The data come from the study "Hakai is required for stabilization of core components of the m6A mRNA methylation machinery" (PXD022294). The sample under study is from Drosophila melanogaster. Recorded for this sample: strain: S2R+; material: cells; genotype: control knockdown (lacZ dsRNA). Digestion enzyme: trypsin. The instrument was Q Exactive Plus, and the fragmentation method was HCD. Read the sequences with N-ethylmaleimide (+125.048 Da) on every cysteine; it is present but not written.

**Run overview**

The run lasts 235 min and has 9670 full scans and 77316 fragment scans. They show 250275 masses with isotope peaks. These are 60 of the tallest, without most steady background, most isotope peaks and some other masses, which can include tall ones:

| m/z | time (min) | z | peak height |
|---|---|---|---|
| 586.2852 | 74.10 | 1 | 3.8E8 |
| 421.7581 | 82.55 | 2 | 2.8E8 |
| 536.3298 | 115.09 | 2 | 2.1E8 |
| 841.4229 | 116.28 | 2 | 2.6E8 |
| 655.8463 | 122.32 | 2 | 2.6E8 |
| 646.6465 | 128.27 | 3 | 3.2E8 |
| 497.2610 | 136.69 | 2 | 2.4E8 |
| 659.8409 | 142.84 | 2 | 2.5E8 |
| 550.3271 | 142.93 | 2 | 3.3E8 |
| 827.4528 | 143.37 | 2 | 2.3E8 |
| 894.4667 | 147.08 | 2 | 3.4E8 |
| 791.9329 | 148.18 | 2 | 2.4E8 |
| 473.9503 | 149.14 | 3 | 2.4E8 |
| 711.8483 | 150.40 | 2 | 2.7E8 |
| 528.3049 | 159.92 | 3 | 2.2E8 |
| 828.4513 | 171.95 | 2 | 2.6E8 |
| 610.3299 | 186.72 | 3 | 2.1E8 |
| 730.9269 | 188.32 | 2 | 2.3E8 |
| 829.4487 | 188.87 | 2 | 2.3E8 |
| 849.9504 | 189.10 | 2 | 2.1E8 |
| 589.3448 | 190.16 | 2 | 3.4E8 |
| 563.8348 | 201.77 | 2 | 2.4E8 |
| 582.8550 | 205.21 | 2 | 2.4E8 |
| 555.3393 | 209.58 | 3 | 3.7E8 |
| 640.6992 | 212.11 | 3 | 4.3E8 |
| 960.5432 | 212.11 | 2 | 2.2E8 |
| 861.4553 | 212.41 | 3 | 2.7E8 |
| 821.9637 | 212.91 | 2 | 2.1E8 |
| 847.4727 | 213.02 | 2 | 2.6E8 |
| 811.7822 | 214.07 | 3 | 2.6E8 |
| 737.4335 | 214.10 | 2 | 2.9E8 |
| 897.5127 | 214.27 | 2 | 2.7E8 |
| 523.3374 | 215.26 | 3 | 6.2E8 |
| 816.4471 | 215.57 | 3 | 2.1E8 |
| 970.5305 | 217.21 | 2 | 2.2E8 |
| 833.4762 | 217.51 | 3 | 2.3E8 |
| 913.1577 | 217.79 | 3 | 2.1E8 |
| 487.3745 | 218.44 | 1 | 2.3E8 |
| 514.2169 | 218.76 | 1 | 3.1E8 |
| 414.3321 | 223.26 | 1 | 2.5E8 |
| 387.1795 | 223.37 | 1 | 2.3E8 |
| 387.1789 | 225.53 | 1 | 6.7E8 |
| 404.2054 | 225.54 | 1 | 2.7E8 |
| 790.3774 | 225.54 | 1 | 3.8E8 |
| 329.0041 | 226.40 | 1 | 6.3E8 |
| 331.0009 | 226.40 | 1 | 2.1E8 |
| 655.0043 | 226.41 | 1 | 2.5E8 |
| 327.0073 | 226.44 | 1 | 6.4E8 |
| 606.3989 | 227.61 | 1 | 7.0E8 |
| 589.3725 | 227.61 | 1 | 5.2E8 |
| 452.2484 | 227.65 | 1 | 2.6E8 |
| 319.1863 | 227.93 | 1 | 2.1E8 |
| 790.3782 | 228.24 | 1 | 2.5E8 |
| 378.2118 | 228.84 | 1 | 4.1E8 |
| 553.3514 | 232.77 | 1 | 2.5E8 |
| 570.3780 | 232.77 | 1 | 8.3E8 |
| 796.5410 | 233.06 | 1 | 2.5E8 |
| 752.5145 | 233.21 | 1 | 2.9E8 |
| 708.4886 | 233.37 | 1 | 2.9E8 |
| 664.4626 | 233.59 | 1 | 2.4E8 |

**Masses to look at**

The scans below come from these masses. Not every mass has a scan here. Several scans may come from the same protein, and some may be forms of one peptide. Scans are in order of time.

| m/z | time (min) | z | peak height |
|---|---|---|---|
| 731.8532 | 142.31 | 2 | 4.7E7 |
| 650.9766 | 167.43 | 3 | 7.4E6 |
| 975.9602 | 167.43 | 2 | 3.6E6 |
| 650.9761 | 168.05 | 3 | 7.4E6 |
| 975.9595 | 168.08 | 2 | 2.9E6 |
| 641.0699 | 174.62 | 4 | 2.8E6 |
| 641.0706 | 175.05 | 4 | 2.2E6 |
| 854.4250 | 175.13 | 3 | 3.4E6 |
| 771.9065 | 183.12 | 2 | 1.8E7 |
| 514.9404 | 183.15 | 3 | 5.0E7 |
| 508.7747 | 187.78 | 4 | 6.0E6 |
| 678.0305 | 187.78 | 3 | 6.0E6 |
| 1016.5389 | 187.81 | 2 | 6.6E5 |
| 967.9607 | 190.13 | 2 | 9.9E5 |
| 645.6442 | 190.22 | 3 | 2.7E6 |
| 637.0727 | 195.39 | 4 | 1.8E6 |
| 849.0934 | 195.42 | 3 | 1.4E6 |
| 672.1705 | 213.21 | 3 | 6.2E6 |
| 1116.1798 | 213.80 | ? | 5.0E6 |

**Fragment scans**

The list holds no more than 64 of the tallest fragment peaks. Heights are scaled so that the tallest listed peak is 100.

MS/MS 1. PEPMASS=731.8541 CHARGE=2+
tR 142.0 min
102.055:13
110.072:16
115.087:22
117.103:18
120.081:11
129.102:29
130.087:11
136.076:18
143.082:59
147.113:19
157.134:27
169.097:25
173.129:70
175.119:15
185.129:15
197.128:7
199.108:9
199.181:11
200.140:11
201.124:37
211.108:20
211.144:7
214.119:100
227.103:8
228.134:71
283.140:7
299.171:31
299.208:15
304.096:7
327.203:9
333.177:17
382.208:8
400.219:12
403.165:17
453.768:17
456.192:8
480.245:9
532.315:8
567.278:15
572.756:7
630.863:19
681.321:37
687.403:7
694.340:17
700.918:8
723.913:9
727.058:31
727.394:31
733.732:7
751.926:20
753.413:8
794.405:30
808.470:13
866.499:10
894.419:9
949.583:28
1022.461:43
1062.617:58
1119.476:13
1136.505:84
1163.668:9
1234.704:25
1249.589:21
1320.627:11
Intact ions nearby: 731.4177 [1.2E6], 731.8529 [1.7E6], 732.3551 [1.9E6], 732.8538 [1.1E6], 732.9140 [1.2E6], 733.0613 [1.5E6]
Best candidate: AAALNCINSFGEK (confidence 0.99)
Identified fragments: 102.055 = imm(E), 115.087 = a2, 120.081 = imm(F), 129.102 = y1-H2O, 130.087 = y1-NH3, 143.082 = b2, 147.113 = y1, 214.119 = b3, 299.171 = internal ALN, 299.208 = a4, 327.203 = b4, 333.177 = y3, 456.192 = internal LNC, 480.245 = y4, 567.278 = y5, 681.321 = y6, 794.405 = y7, 1022.461 = y8, 1119.476 = y9-NH3, 1136.505 = y9, 1249.589 = y10, 1320.627 = y11

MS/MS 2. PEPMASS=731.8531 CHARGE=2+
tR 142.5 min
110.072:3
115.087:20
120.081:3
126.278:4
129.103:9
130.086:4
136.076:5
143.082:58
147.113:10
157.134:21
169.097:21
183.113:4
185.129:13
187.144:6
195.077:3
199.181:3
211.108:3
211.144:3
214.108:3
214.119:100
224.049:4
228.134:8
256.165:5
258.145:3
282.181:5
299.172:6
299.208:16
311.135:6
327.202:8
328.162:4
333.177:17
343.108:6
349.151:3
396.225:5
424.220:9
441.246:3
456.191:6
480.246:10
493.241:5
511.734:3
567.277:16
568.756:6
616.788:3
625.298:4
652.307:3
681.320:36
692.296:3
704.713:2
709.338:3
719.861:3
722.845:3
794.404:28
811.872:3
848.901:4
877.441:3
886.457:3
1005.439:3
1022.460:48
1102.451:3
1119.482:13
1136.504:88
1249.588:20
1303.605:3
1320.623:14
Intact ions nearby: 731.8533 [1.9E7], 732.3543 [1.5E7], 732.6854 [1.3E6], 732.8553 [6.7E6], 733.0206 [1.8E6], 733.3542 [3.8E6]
Same precursor as scan 1 and at about the same time. The peaks in common include that scan's y4, y5, y6, y7, y8, y9, y10 and y11.
Best candidate: AAALNCINSFGEK (confidence 0.99)
Identified fragments: 115.087 = a2, 120.081 = imm(F), 129.103 = y1-H2O, 130.086 = y1-NH3, 143.082 = b2, 147.113 = y1, 157.134 = internal AL-CO, 185.129 = internal AL, 214.119 = b3, 228.134 = internal LN, 256.165 = internal AAL, 258.145 = y2-H2O, 299.172 = internal ALN, 299.208 = a4, 327.202 = b4, 333.177 = y3, 343.108 = internal NC, 349.151 = internal NSF, 424.220 = b5-NH3, 441.246 = b5, 456.191 = internal LNC, 480.246 = y4, 511.734 = y8++, 567.277 = y5, 568.756 = y9++, 616.788 = y10-NH3++, 625.298 = y10++, 652.307 = y11-NH3++, 681.320 = y6, 722.845 = prec-H2O++, 794.404 = y7, 1005.439 = y8-NH3, 1022.460 = y8, 1119.482 = y9-NH3, 1136.504 = y9, 1249.588 = y10, 1303.605 = y11-NH3, 1320.623 = y11

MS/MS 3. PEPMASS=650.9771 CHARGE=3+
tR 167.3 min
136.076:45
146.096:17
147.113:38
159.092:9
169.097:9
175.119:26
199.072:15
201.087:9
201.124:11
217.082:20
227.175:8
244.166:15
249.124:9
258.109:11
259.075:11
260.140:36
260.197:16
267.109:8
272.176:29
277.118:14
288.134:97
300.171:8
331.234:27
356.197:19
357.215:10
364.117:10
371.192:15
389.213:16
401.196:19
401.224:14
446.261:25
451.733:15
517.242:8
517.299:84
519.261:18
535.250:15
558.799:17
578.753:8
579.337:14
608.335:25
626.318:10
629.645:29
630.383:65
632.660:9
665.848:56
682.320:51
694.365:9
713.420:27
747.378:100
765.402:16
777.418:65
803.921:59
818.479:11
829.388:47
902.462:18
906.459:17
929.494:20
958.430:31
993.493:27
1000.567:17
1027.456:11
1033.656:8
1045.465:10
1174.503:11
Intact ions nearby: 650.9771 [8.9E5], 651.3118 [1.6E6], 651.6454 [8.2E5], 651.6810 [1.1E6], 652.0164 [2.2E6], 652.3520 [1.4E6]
Best candidate: GGYKEFFESEM(ox)IADALK (confidence 0.99)
Identified fragments: 136.076 = imm(Y), 147.113 = y1, 199.072 = internal ES-H2O, 217.082 = internal ES, 249.124 = internal EF-CO, 258.109 = internal ADA, 260.197 = y2, 277.118 = internal EF, 331.234 = y3, 357.215 = y7-CH4SO++, 364.117 = internal SEM(ox), 371.192 = internal IADA, 389.213 = y7++, 446.261 = y4, 517.242 = b5-H2O, 517.299 = y5, 535.250 = b5, 578.753 = b10-H2O++, 629.645 = prec-CH4SO+++, 630.383 = y6, 682.320 = b6, 713.420 = y7-CH4SO, 777.418 = y7, 829.388 = b7, 906.459 = y8, 929.494 = y9-CH4SO, 958.430 = b8, 993.493 = y9, 1027.456 = b9-H2O, 1045.465 = b9, 1174.503 = b10

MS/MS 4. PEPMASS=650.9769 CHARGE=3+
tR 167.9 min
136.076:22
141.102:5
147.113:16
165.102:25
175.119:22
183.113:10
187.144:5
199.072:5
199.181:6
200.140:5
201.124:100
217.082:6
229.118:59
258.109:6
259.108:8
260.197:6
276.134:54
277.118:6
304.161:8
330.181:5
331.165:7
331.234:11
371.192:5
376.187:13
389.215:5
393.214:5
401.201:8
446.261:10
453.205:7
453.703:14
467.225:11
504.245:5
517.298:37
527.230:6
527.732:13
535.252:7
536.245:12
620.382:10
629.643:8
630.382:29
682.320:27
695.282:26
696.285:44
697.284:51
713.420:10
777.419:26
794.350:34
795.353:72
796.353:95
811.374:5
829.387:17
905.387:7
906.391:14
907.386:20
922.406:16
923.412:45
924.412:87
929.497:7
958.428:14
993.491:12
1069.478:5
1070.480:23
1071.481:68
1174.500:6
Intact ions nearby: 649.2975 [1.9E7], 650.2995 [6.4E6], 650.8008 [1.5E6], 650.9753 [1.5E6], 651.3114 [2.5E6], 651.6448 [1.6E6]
Same precursor as scan 3. Recurring here: scan 3's y2, y3, y4, y5, y6, y7, y7++ and y9.
Best candidate: GGYKEFFESEM(ox)IADALK (confidence 0.99)
Identified fragments: 136.076 = imm(Y), 147.113 = y1, 260.197 = y2, 331.234 = y3, 389.215 = y7++, 446.261 = y4, 517.298 = y5, 535.252 = b5, 629.643 = prec-CH4SO+++, 630.382 = y6, 682.320 = b6, 713.420 = y7-CH4SO, 777.419 = y7, 811.374 = b7-H2O, 829.387 = b7, 929.497 = y9-CH4SO, 958.428 = b8, 993.491 = y9, 1174.500 = b10

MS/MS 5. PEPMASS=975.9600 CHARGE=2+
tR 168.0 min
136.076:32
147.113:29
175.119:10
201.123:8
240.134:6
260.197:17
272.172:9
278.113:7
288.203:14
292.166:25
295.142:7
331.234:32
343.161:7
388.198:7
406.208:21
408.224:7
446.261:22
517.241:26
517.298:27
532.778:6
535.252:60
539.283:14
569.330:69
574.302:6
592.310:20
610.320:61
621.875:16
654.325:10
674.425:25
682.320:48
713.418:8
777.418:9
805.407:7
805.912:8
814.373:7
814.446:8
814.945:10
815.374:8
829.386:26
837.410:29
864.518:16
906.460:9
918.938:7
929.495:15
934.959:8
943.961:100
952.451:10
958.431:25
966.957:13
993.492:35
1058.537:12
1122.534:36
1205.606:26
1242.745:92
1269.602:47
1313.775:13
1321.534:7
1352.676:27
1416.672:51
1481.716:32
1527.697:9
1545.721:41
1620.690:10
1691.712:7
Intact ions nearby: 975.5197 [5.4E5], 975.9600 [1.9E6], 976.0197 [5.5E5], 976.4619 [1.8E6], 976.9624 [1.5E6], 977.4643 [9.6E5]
Same neutral mass as scan 4, at another charge and at about the same time. The peaks in common include scan 4's b8, y1, y2, y3, y4, y5, y7 and y9.
Best candidate: GGYKEFFESEM(ox)IADALK (confidence 0.99)
Identified fragments: 136.076 = imm(Y), 147.113 = y1, 260.197 = y2, 278.113 = b3, 292.166 = internal YK, 295.142 = internal FF, 331.234 = y3, 388.198 = b4-H2O, 406.208 = b4, 446.261 = y4, 517.241 = b5-H2O, 517.298 = y5, 535.252 = b5, 654.325 = a6, 682.320 = b6, 713.418 = y7-CH4SO, 777.418 = y7, 805.407 = y14-CH4SO++, 805.912 = y14-CH4SO++ iso1, 829.386 = b7, 837.410 = y14++, 906.460 = y8, 918.938 = y15++, 929.495 = y9-CH4SO, 943.961 = prec-CH4SO++, 958.431 = b8, 966.957 = prec-H2O++, 993.492 = y9, 1058.537 = y10-CH4SO, 1122.534 = y10, 1205.606 = y11-CH4SO, 1269.602 = y11, 1321.534 = b11, 1352.676 = y12-CH4SO, 1416.672 = y12, 1481.716 = y13-CH4SO, 1527.697 = y13-H2O, 1545.721 = y13, 1620.690 = b14, 1691.712 = b15

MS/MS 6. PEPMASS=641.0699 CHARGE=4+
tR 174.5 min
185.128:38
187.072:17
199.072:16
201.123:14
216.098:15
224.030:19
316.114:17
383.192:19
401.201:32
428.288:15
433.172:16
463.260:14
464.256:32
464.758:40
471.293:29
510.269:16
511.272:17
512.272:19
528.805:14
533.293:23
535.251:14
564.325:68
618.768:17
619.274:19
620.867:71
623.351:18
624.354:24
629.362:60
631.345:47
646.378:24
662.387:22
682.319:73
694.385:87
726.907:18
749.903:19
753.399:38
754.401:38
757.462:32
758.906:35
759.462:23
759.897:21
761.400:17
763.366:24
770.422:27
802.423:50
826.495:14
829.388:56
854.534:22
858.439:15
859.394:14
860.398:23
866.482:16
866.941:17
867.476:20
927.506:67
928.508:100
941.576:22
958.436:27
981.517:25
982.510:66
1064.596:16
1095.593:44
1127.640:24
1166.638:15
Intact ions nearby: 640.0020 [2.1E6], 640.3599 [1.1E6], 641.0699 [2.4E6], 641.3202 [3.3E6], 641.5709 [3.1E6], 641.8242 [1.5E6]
Compared with scan 3, the neutral mass is about 610.34 Da heavier. The peaks in common include that scan's b5, b6, b7 and b8. Shifted by that mass, divided by the ion's charge: scan 3's y1 to 757.462 (y8 here), y3 to 941.576 (y10 here), y5 to 1127.640 (y12 here), y7++ to 694.385 (y14++ here).
Best candidate: GGYKEFFESEM(ox)IADALKGGSPALK (confidence 0.99)
Identified fragments: 428.288 = y4, 463.260 = y14+++, 471.293 = y10++, 528.805 = y11++, 535.251 = b5, 564.325 = y12++, 620.867 = y13++, 629.362 = y7, 662.387 = y14-CH4SO++, 682.319 = b6, 694.385 = y14++, 726.907 = y15-CH4SO++, 749.903 = y15-H2O++, 757.462 = y8, 758.906 = y15++, 770.422 = y16-CH4SO++, 802.423 = y16++, 829.388 = b7, 866.941 = y17++, 941.576 = y10, 958.436 = b8, 1127.640 = y12

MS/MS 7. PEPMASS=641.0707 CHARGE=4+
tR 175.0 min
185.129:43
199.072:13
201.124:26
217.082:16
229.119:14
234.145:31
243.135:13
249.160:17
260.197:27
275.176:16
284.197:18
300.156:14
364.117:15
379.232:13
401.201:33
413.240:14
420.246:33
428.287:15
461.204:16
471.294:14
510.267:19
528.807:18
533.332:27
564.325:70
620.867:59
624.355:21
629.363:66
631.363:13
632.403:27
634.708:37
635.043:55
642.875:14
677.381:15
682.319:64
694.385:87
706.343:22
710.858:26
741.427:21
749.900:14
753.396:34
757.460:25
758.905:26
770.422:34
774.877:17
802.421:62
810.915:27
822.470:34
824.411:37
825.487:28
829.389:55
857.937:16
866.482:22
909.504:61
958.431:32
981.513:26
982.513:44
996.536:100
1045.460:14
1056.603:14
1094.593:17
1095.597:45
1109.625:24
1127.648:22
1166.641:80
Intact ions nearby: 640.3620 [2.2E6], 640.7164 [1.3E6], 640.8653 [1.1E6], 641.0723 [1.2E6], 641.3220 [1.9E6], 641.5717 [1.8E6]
Same precursor as scan 6 and at about the same time. The peaks in common include that scan's y10++, y11++, y12, y12++, y13++, y14++, y15++ and y16++.
Best candidate: GGYKEFFESEM(ox)IADALKGGSPALK (confidence 0.99)
Identified fragments: 249.160 = y5-H2O++, 260.197 = y2, 300.156 = internal IAD, 364.117 = internal SEM(ox), 379.232 = y8++, 428.287 = y4, 461.204 = internal EM(ox)IA, 471.294 = y10++, 528.807 = y11++, 564.325 = y12++, 620.867 = y13++, 629.363 = y7, 682.319 = b6, 694.385 = y14++, 749.900 = y15-H2O++, 757.460 = y8, 758.905 = y15++, 770.422 = y16-CH4SO++, 802.421 = y16++, 829.389 = b7, 857.937 = y17-H2O++, 958.431 = b8, 1045.460 = b9, 1056.603 = y11, 1109.625 = y12-H2O, 1127.648 = y12

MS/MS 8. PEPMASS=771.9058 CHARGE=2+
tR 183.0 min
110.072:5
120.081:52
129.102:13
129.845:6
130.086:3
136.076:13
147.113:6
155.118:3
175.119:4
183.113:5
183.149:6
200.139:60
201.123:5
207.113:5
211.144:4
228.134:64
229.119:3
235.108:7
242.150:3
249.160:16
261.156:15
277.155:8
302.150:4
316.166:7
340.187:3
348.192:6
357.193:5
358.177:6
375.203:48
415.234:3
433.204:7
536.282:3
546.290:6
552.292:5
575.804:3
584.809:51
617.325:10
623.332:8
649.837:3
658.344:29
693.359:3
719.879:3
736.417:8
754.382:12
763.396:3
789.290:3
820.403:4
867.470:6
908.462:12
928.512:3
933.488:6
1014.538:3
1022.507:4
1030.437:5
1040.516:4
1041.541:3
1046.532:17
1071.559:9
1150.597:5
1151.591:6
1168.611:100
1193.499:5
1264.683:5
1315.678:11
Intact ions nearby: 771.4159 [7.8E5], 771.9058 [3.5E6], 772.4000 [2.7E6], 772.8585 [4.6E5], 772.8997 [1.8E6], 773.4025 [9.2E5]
Best candidate: NLFPGFLHALGDNK (confidence 0.99)
Identified fragments: 110.072 = imm(H), 120.081 = imm(F), 129.102 = y1-H2O, 130.086 = y1-NH3, 147.113 = y1, 200.139 = a2, 228.134 = b2, 242.150 = internal ALG, 261.156 = y2, 302.150 = internal FPG, 357.193 = b3-H2O, 358.177 = b3-NH3, 375.203 = b3, 415.234 = internal LFPG, 433.204 = y4, 536.282 = y10++, 546.290 = y5, 552.292 = internal PGFLH, 575.804 = b11-NH3++, 584.809 = y11++, 617.325 = y6, 623.332 = internal PGFLHA, 649.837 = y12-NH3++, 658.344 = y12++, 754.382 = y7, 763.396 = prec-NH3++, 867.470 = y8, 1014.538 = y9, 1071.559 = y10, 1150.597 = b11-NH3, 1151.591 = y11-NH3, 1168.611 = y11, 1315.678 = y12
Further peaks fit a co-eluting peptide: AYIYGALADCCK (2+), giving 235.108 = b2, 348.192 = b3, 789.290 = y5, 1030.437 = y8, 1193.499 = y9

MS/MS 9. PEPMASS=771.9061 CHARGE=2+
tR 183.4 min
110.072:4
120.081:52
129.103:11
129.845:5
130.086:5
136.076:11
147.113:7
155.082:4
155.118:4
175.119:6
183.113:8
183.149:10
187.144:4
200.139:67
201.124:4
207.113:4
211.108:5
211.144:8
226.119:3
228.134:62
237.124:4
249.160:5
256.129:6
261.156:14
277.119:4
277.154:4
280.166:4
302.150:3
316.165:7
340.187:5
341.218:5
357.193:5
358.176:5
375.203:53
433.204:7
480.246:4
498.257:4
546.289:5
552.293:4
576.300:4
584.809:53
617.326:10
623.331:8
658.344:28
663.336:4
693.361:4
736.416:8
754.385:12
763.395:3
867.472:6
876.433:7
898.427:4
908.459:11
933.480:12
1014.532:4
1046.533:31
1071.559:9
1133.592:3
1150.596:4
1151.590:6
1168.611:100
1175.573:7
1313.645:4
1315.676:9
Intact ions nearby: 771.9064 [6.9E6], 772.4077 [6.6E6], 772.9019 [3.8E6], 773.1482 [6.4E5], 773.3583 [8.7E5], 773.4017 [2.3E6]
The same precursor as scan 8 and at about the same time. Recurring here: that scan's y7, y8, y9, y10, y11, y11++, y12 and y12++.
Best candidate: NLFPGFLHALGDNK (confidence 0.99)
Identified fragments: 110.072 = imm(H), 120.081 = imm(F), 129.103 = y1-H2O, 130.086 = y1-NH3, 147.113 = y1, 155.082 = internal PG, 200.139 = a2, 211.108 = b2-NH3, 228.134 = b2, 261.156 = y2, 302.150 = internal FPG, 357.193 = b3-H2O, 358.176 = b3-NH3, 375.203 = b3, 433.204 = y4, 546.289 = y5, 552.293 = internal PGFLH, 576.300 = y11-NH3++, 584.809 = y11++, 617.326 = y6, 623.331 = internal PGFLHA, 658.344 = y12++, 754.385 = y7, 763.395 = prec-NH3++, 867.472 = y8, 1014.532 = y9, 1071.559 = y10, 1150.596 = b11-NH3, 1151.590 = y11-NH3, 1168.611 = y11, 1315.676 = y12
Further peaks fit a co-eluting peptide: TGPLEPFSCQLVK (2+), giving 256.129 = b3, 498.257 = b5, 1046.533 = y8, 1175.573 = y9

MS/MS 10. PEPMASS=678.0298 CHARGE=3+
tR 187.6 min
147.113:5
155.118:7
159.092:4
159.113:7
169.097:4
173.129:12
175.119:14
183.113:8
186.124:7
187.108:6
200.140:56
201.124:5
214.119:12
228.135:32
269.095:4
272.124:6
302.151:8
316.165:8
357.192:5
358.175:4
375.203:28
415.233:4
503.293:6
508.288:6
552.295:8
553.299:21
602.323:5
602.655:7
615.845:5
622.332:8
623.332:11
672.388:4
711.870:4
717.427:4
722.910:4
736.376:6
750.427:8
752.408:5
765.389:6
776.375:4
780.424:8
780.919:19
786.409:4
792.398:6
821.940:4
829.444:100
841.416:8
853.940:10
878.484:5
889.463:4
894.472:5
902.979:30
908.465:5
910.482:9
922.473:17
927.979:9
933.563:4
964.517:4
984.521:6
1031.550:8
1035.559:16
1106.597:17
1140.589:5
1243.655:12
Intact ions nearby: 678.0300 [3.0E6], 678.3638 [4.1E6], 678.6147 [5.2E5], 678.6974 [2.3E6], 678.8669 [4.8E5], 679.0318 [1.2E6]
Compared with scan 9, this peptide measures about 489.27 Da heavier. Shared peaks include scan 9's b2 and b3. Shifted by that mass: scan 9's y2 to 750.427 (y6 here), y4 to 922.473 (y8 here), y5 to 1035.559 (y9 here), y6 to 1106.597 (y10 here), y7 to 1243.655 (y11 here).
Best candidate: NLFPGFLHALGDNKSFVR (confidence 0.99)
Identified fragments: 175.119 = y1, 200.140 = a2, 228.135 = b2, 302.151 = internal FPG, 357.192 = b3-H2O, 358.175 = b3-NH3, 375.203 = b3, 415.233 = internal LFPG, 508.288 = y4, 552.295 = internal PGFLH, 553.299 = y15+++, 602.323 = y16+++, 602.655 = y16+++ iso1, 622.332 = y11++, 623.332 = internal PGFLHA, 750.427 = y6, 752.408 = y13++, 780.919 = y14++, 829.444 = y15++, 894.472 = y16-NH3++, 902.979 = y16++, 922.473 = y8, 1035.559 = y9, 1106.597 = y10, 1243.655 = y11

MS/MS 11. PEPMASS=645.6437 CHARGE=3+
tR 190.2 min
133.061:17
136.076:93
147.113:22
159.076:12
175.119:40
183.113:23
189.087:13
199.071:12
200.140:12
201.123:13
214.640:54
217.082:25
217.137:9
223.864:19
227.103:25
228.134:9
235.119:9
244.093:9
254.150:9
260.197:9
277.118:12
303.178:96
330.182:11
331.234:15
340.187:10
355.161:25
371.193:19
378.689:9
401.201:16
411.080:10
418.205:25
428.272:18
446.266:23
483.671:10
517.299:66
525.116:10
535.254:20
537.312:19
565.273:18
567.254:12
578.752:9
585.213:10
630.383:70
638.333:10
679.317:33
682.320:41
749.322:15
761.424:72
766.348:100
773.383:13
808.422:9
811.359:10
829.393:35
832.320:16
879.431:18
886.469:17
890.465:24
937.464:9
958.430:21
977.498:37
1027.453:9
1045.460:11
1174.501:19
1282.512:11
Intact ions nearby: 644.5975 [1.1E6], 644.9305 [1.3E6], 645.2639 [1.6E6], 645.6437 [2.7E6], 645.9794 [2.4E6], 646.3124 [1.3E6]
Compared with scan 5, this peptide measures about 16.00 Da lighter. Recurring here: that scan's b6, b7, b8, y1, y2, y3, y4 and y5. Shifted by that mass: scan 5's y7 to 761.424, y8 to 890.465, y9 to 977.498.
Best candidate: GGYKEFFESEMIADALK (confidence 0.99)
Identified fragments: 136.076 = imm(Y), 147.113 = y1, 260.197 = y2, 331.234 = y3, 371.193 = internal IADA, 446.266 = y4, 517.299 = y5, 535.254 = b5, 578.752 = b10-H2O++, 630.383 = y6, 682.320 = b6, 761.424 = y7, 829.393 = b7, 890.465 = y8, 958.430 = b8, 977.498 = y9, 1027.453 = b9-H2O, 1045.460 = b9, 1174.501 = b10

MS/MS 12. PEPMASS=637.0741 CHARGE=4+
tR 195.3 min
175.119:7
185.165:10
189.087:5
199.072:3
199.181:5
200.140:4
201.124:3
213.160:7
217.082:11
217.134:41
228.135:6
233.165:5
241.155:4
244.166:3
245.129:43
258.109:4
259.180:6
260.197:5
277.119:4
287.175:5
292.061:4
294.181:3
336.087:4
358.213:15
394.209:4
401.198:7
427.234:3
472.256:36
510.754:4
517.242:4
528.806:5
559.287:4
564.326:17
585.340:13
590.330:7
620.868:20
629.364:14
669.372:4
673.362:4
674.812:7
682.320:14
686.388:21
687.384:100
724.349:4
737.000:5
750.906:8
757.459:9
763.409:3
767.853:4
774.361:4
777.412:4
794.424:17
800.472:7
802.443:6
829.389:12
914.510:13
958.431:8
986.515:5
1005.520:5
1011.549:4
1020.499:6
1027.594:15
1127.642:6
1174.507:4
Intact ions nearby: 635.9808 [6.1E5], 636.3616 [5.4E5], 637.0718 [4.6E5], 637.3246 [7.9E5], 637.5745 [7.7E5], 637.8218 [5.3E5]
Compared with scan 6, this peptide measures about 15.98 Da lighter. The peaks in common include that scan's b7, b8, y7, y8, y11++, y12, y12++ and y13++. Moved by the same mass, divided by the ion's charge: that scan's y14++ to 686.388, y15++ to 750.906, y16++ to 794.424.
Best candidate: GGYKEFFESEMIADALKGGSPALK (confidence 0.90)
Identified fragments: 258.109 = internal ADA, 260.197 = y2, 517.242 = b5-H2O, 528.806 = y11++, 564.326 = y12++, 620.868 = y13++, 629.364 = y7, 682.320 = b6, 686.388 = y14++, 750.906 = y15++, 757.459 = y8, 794.424 = y16++, 829.389 = b7, 958.431 = b8, 1127.642 = y12, 1174.507 = b10

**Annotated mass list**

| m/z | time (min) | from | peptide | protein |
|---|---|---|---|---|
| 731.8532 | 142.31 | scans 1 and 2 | AAALNCINSFGEK | msps |
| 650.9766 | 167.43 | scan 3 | GGYKEFFESEM(ox)IADALK | msps |
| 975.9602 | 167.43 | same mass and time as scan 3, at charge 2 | GGYKEFFESEM(ox)IADALK | msps |
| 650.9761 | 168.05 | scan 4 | GGYKEFFESEM(ox)IADALK | msps |
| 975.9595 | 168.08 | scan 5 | GGYKEFFESEM(ox)IADALK | msps |
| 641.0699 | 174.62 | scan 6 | GGYKEFFESEM(ox)IADALKGGSPALK | msps |
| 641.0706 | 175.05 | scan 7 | GGYKEFFESEM(ox)IADALKGGSPALK | msps |
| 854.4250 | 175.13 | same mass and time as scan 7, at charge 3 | GGYKEFFESEM(ox)IADALKGGSPALK | msps |
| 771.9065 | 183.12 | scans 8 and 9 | NLFPGFLHALGDNK | msps |
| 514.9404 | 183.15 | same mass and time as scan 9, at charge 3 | NLFPGFLHALGDNK | msps |
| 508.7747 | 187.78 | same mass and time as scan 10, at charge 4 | NLFPGFLHALGDNKSFVR | msps |
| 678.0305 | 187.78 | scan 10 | NLFPGFLHALGDNKSFVR | msps |
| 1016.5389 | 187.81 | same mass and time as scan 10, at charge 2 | NLFPGFLHALGDNKSFVR | msps |
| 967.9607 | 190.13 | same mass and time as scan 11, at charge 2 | GGYKEFFESEMIADALK | msps |
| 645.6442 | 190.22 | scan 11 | GGYKEFFESEMIADALK | msps |
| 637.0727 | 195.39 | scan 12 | GGYKEFFESEMIADALKGGSPALK | msps |
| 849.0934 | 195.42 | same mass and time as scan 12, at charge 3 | GGYKEFFESEMIADALKGGSPALK | msps |
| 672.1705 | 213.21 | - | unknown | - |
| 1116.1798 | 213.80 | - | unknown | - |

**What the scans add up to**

- Scans 1, 2, 3, 4, 5, 6, 7, 8, 9, 10, 11 and 12: 5 peptides of Protein mini spindles (msps, Q9VEZ3). These scans cover residues 941-995 of its 2042 residues.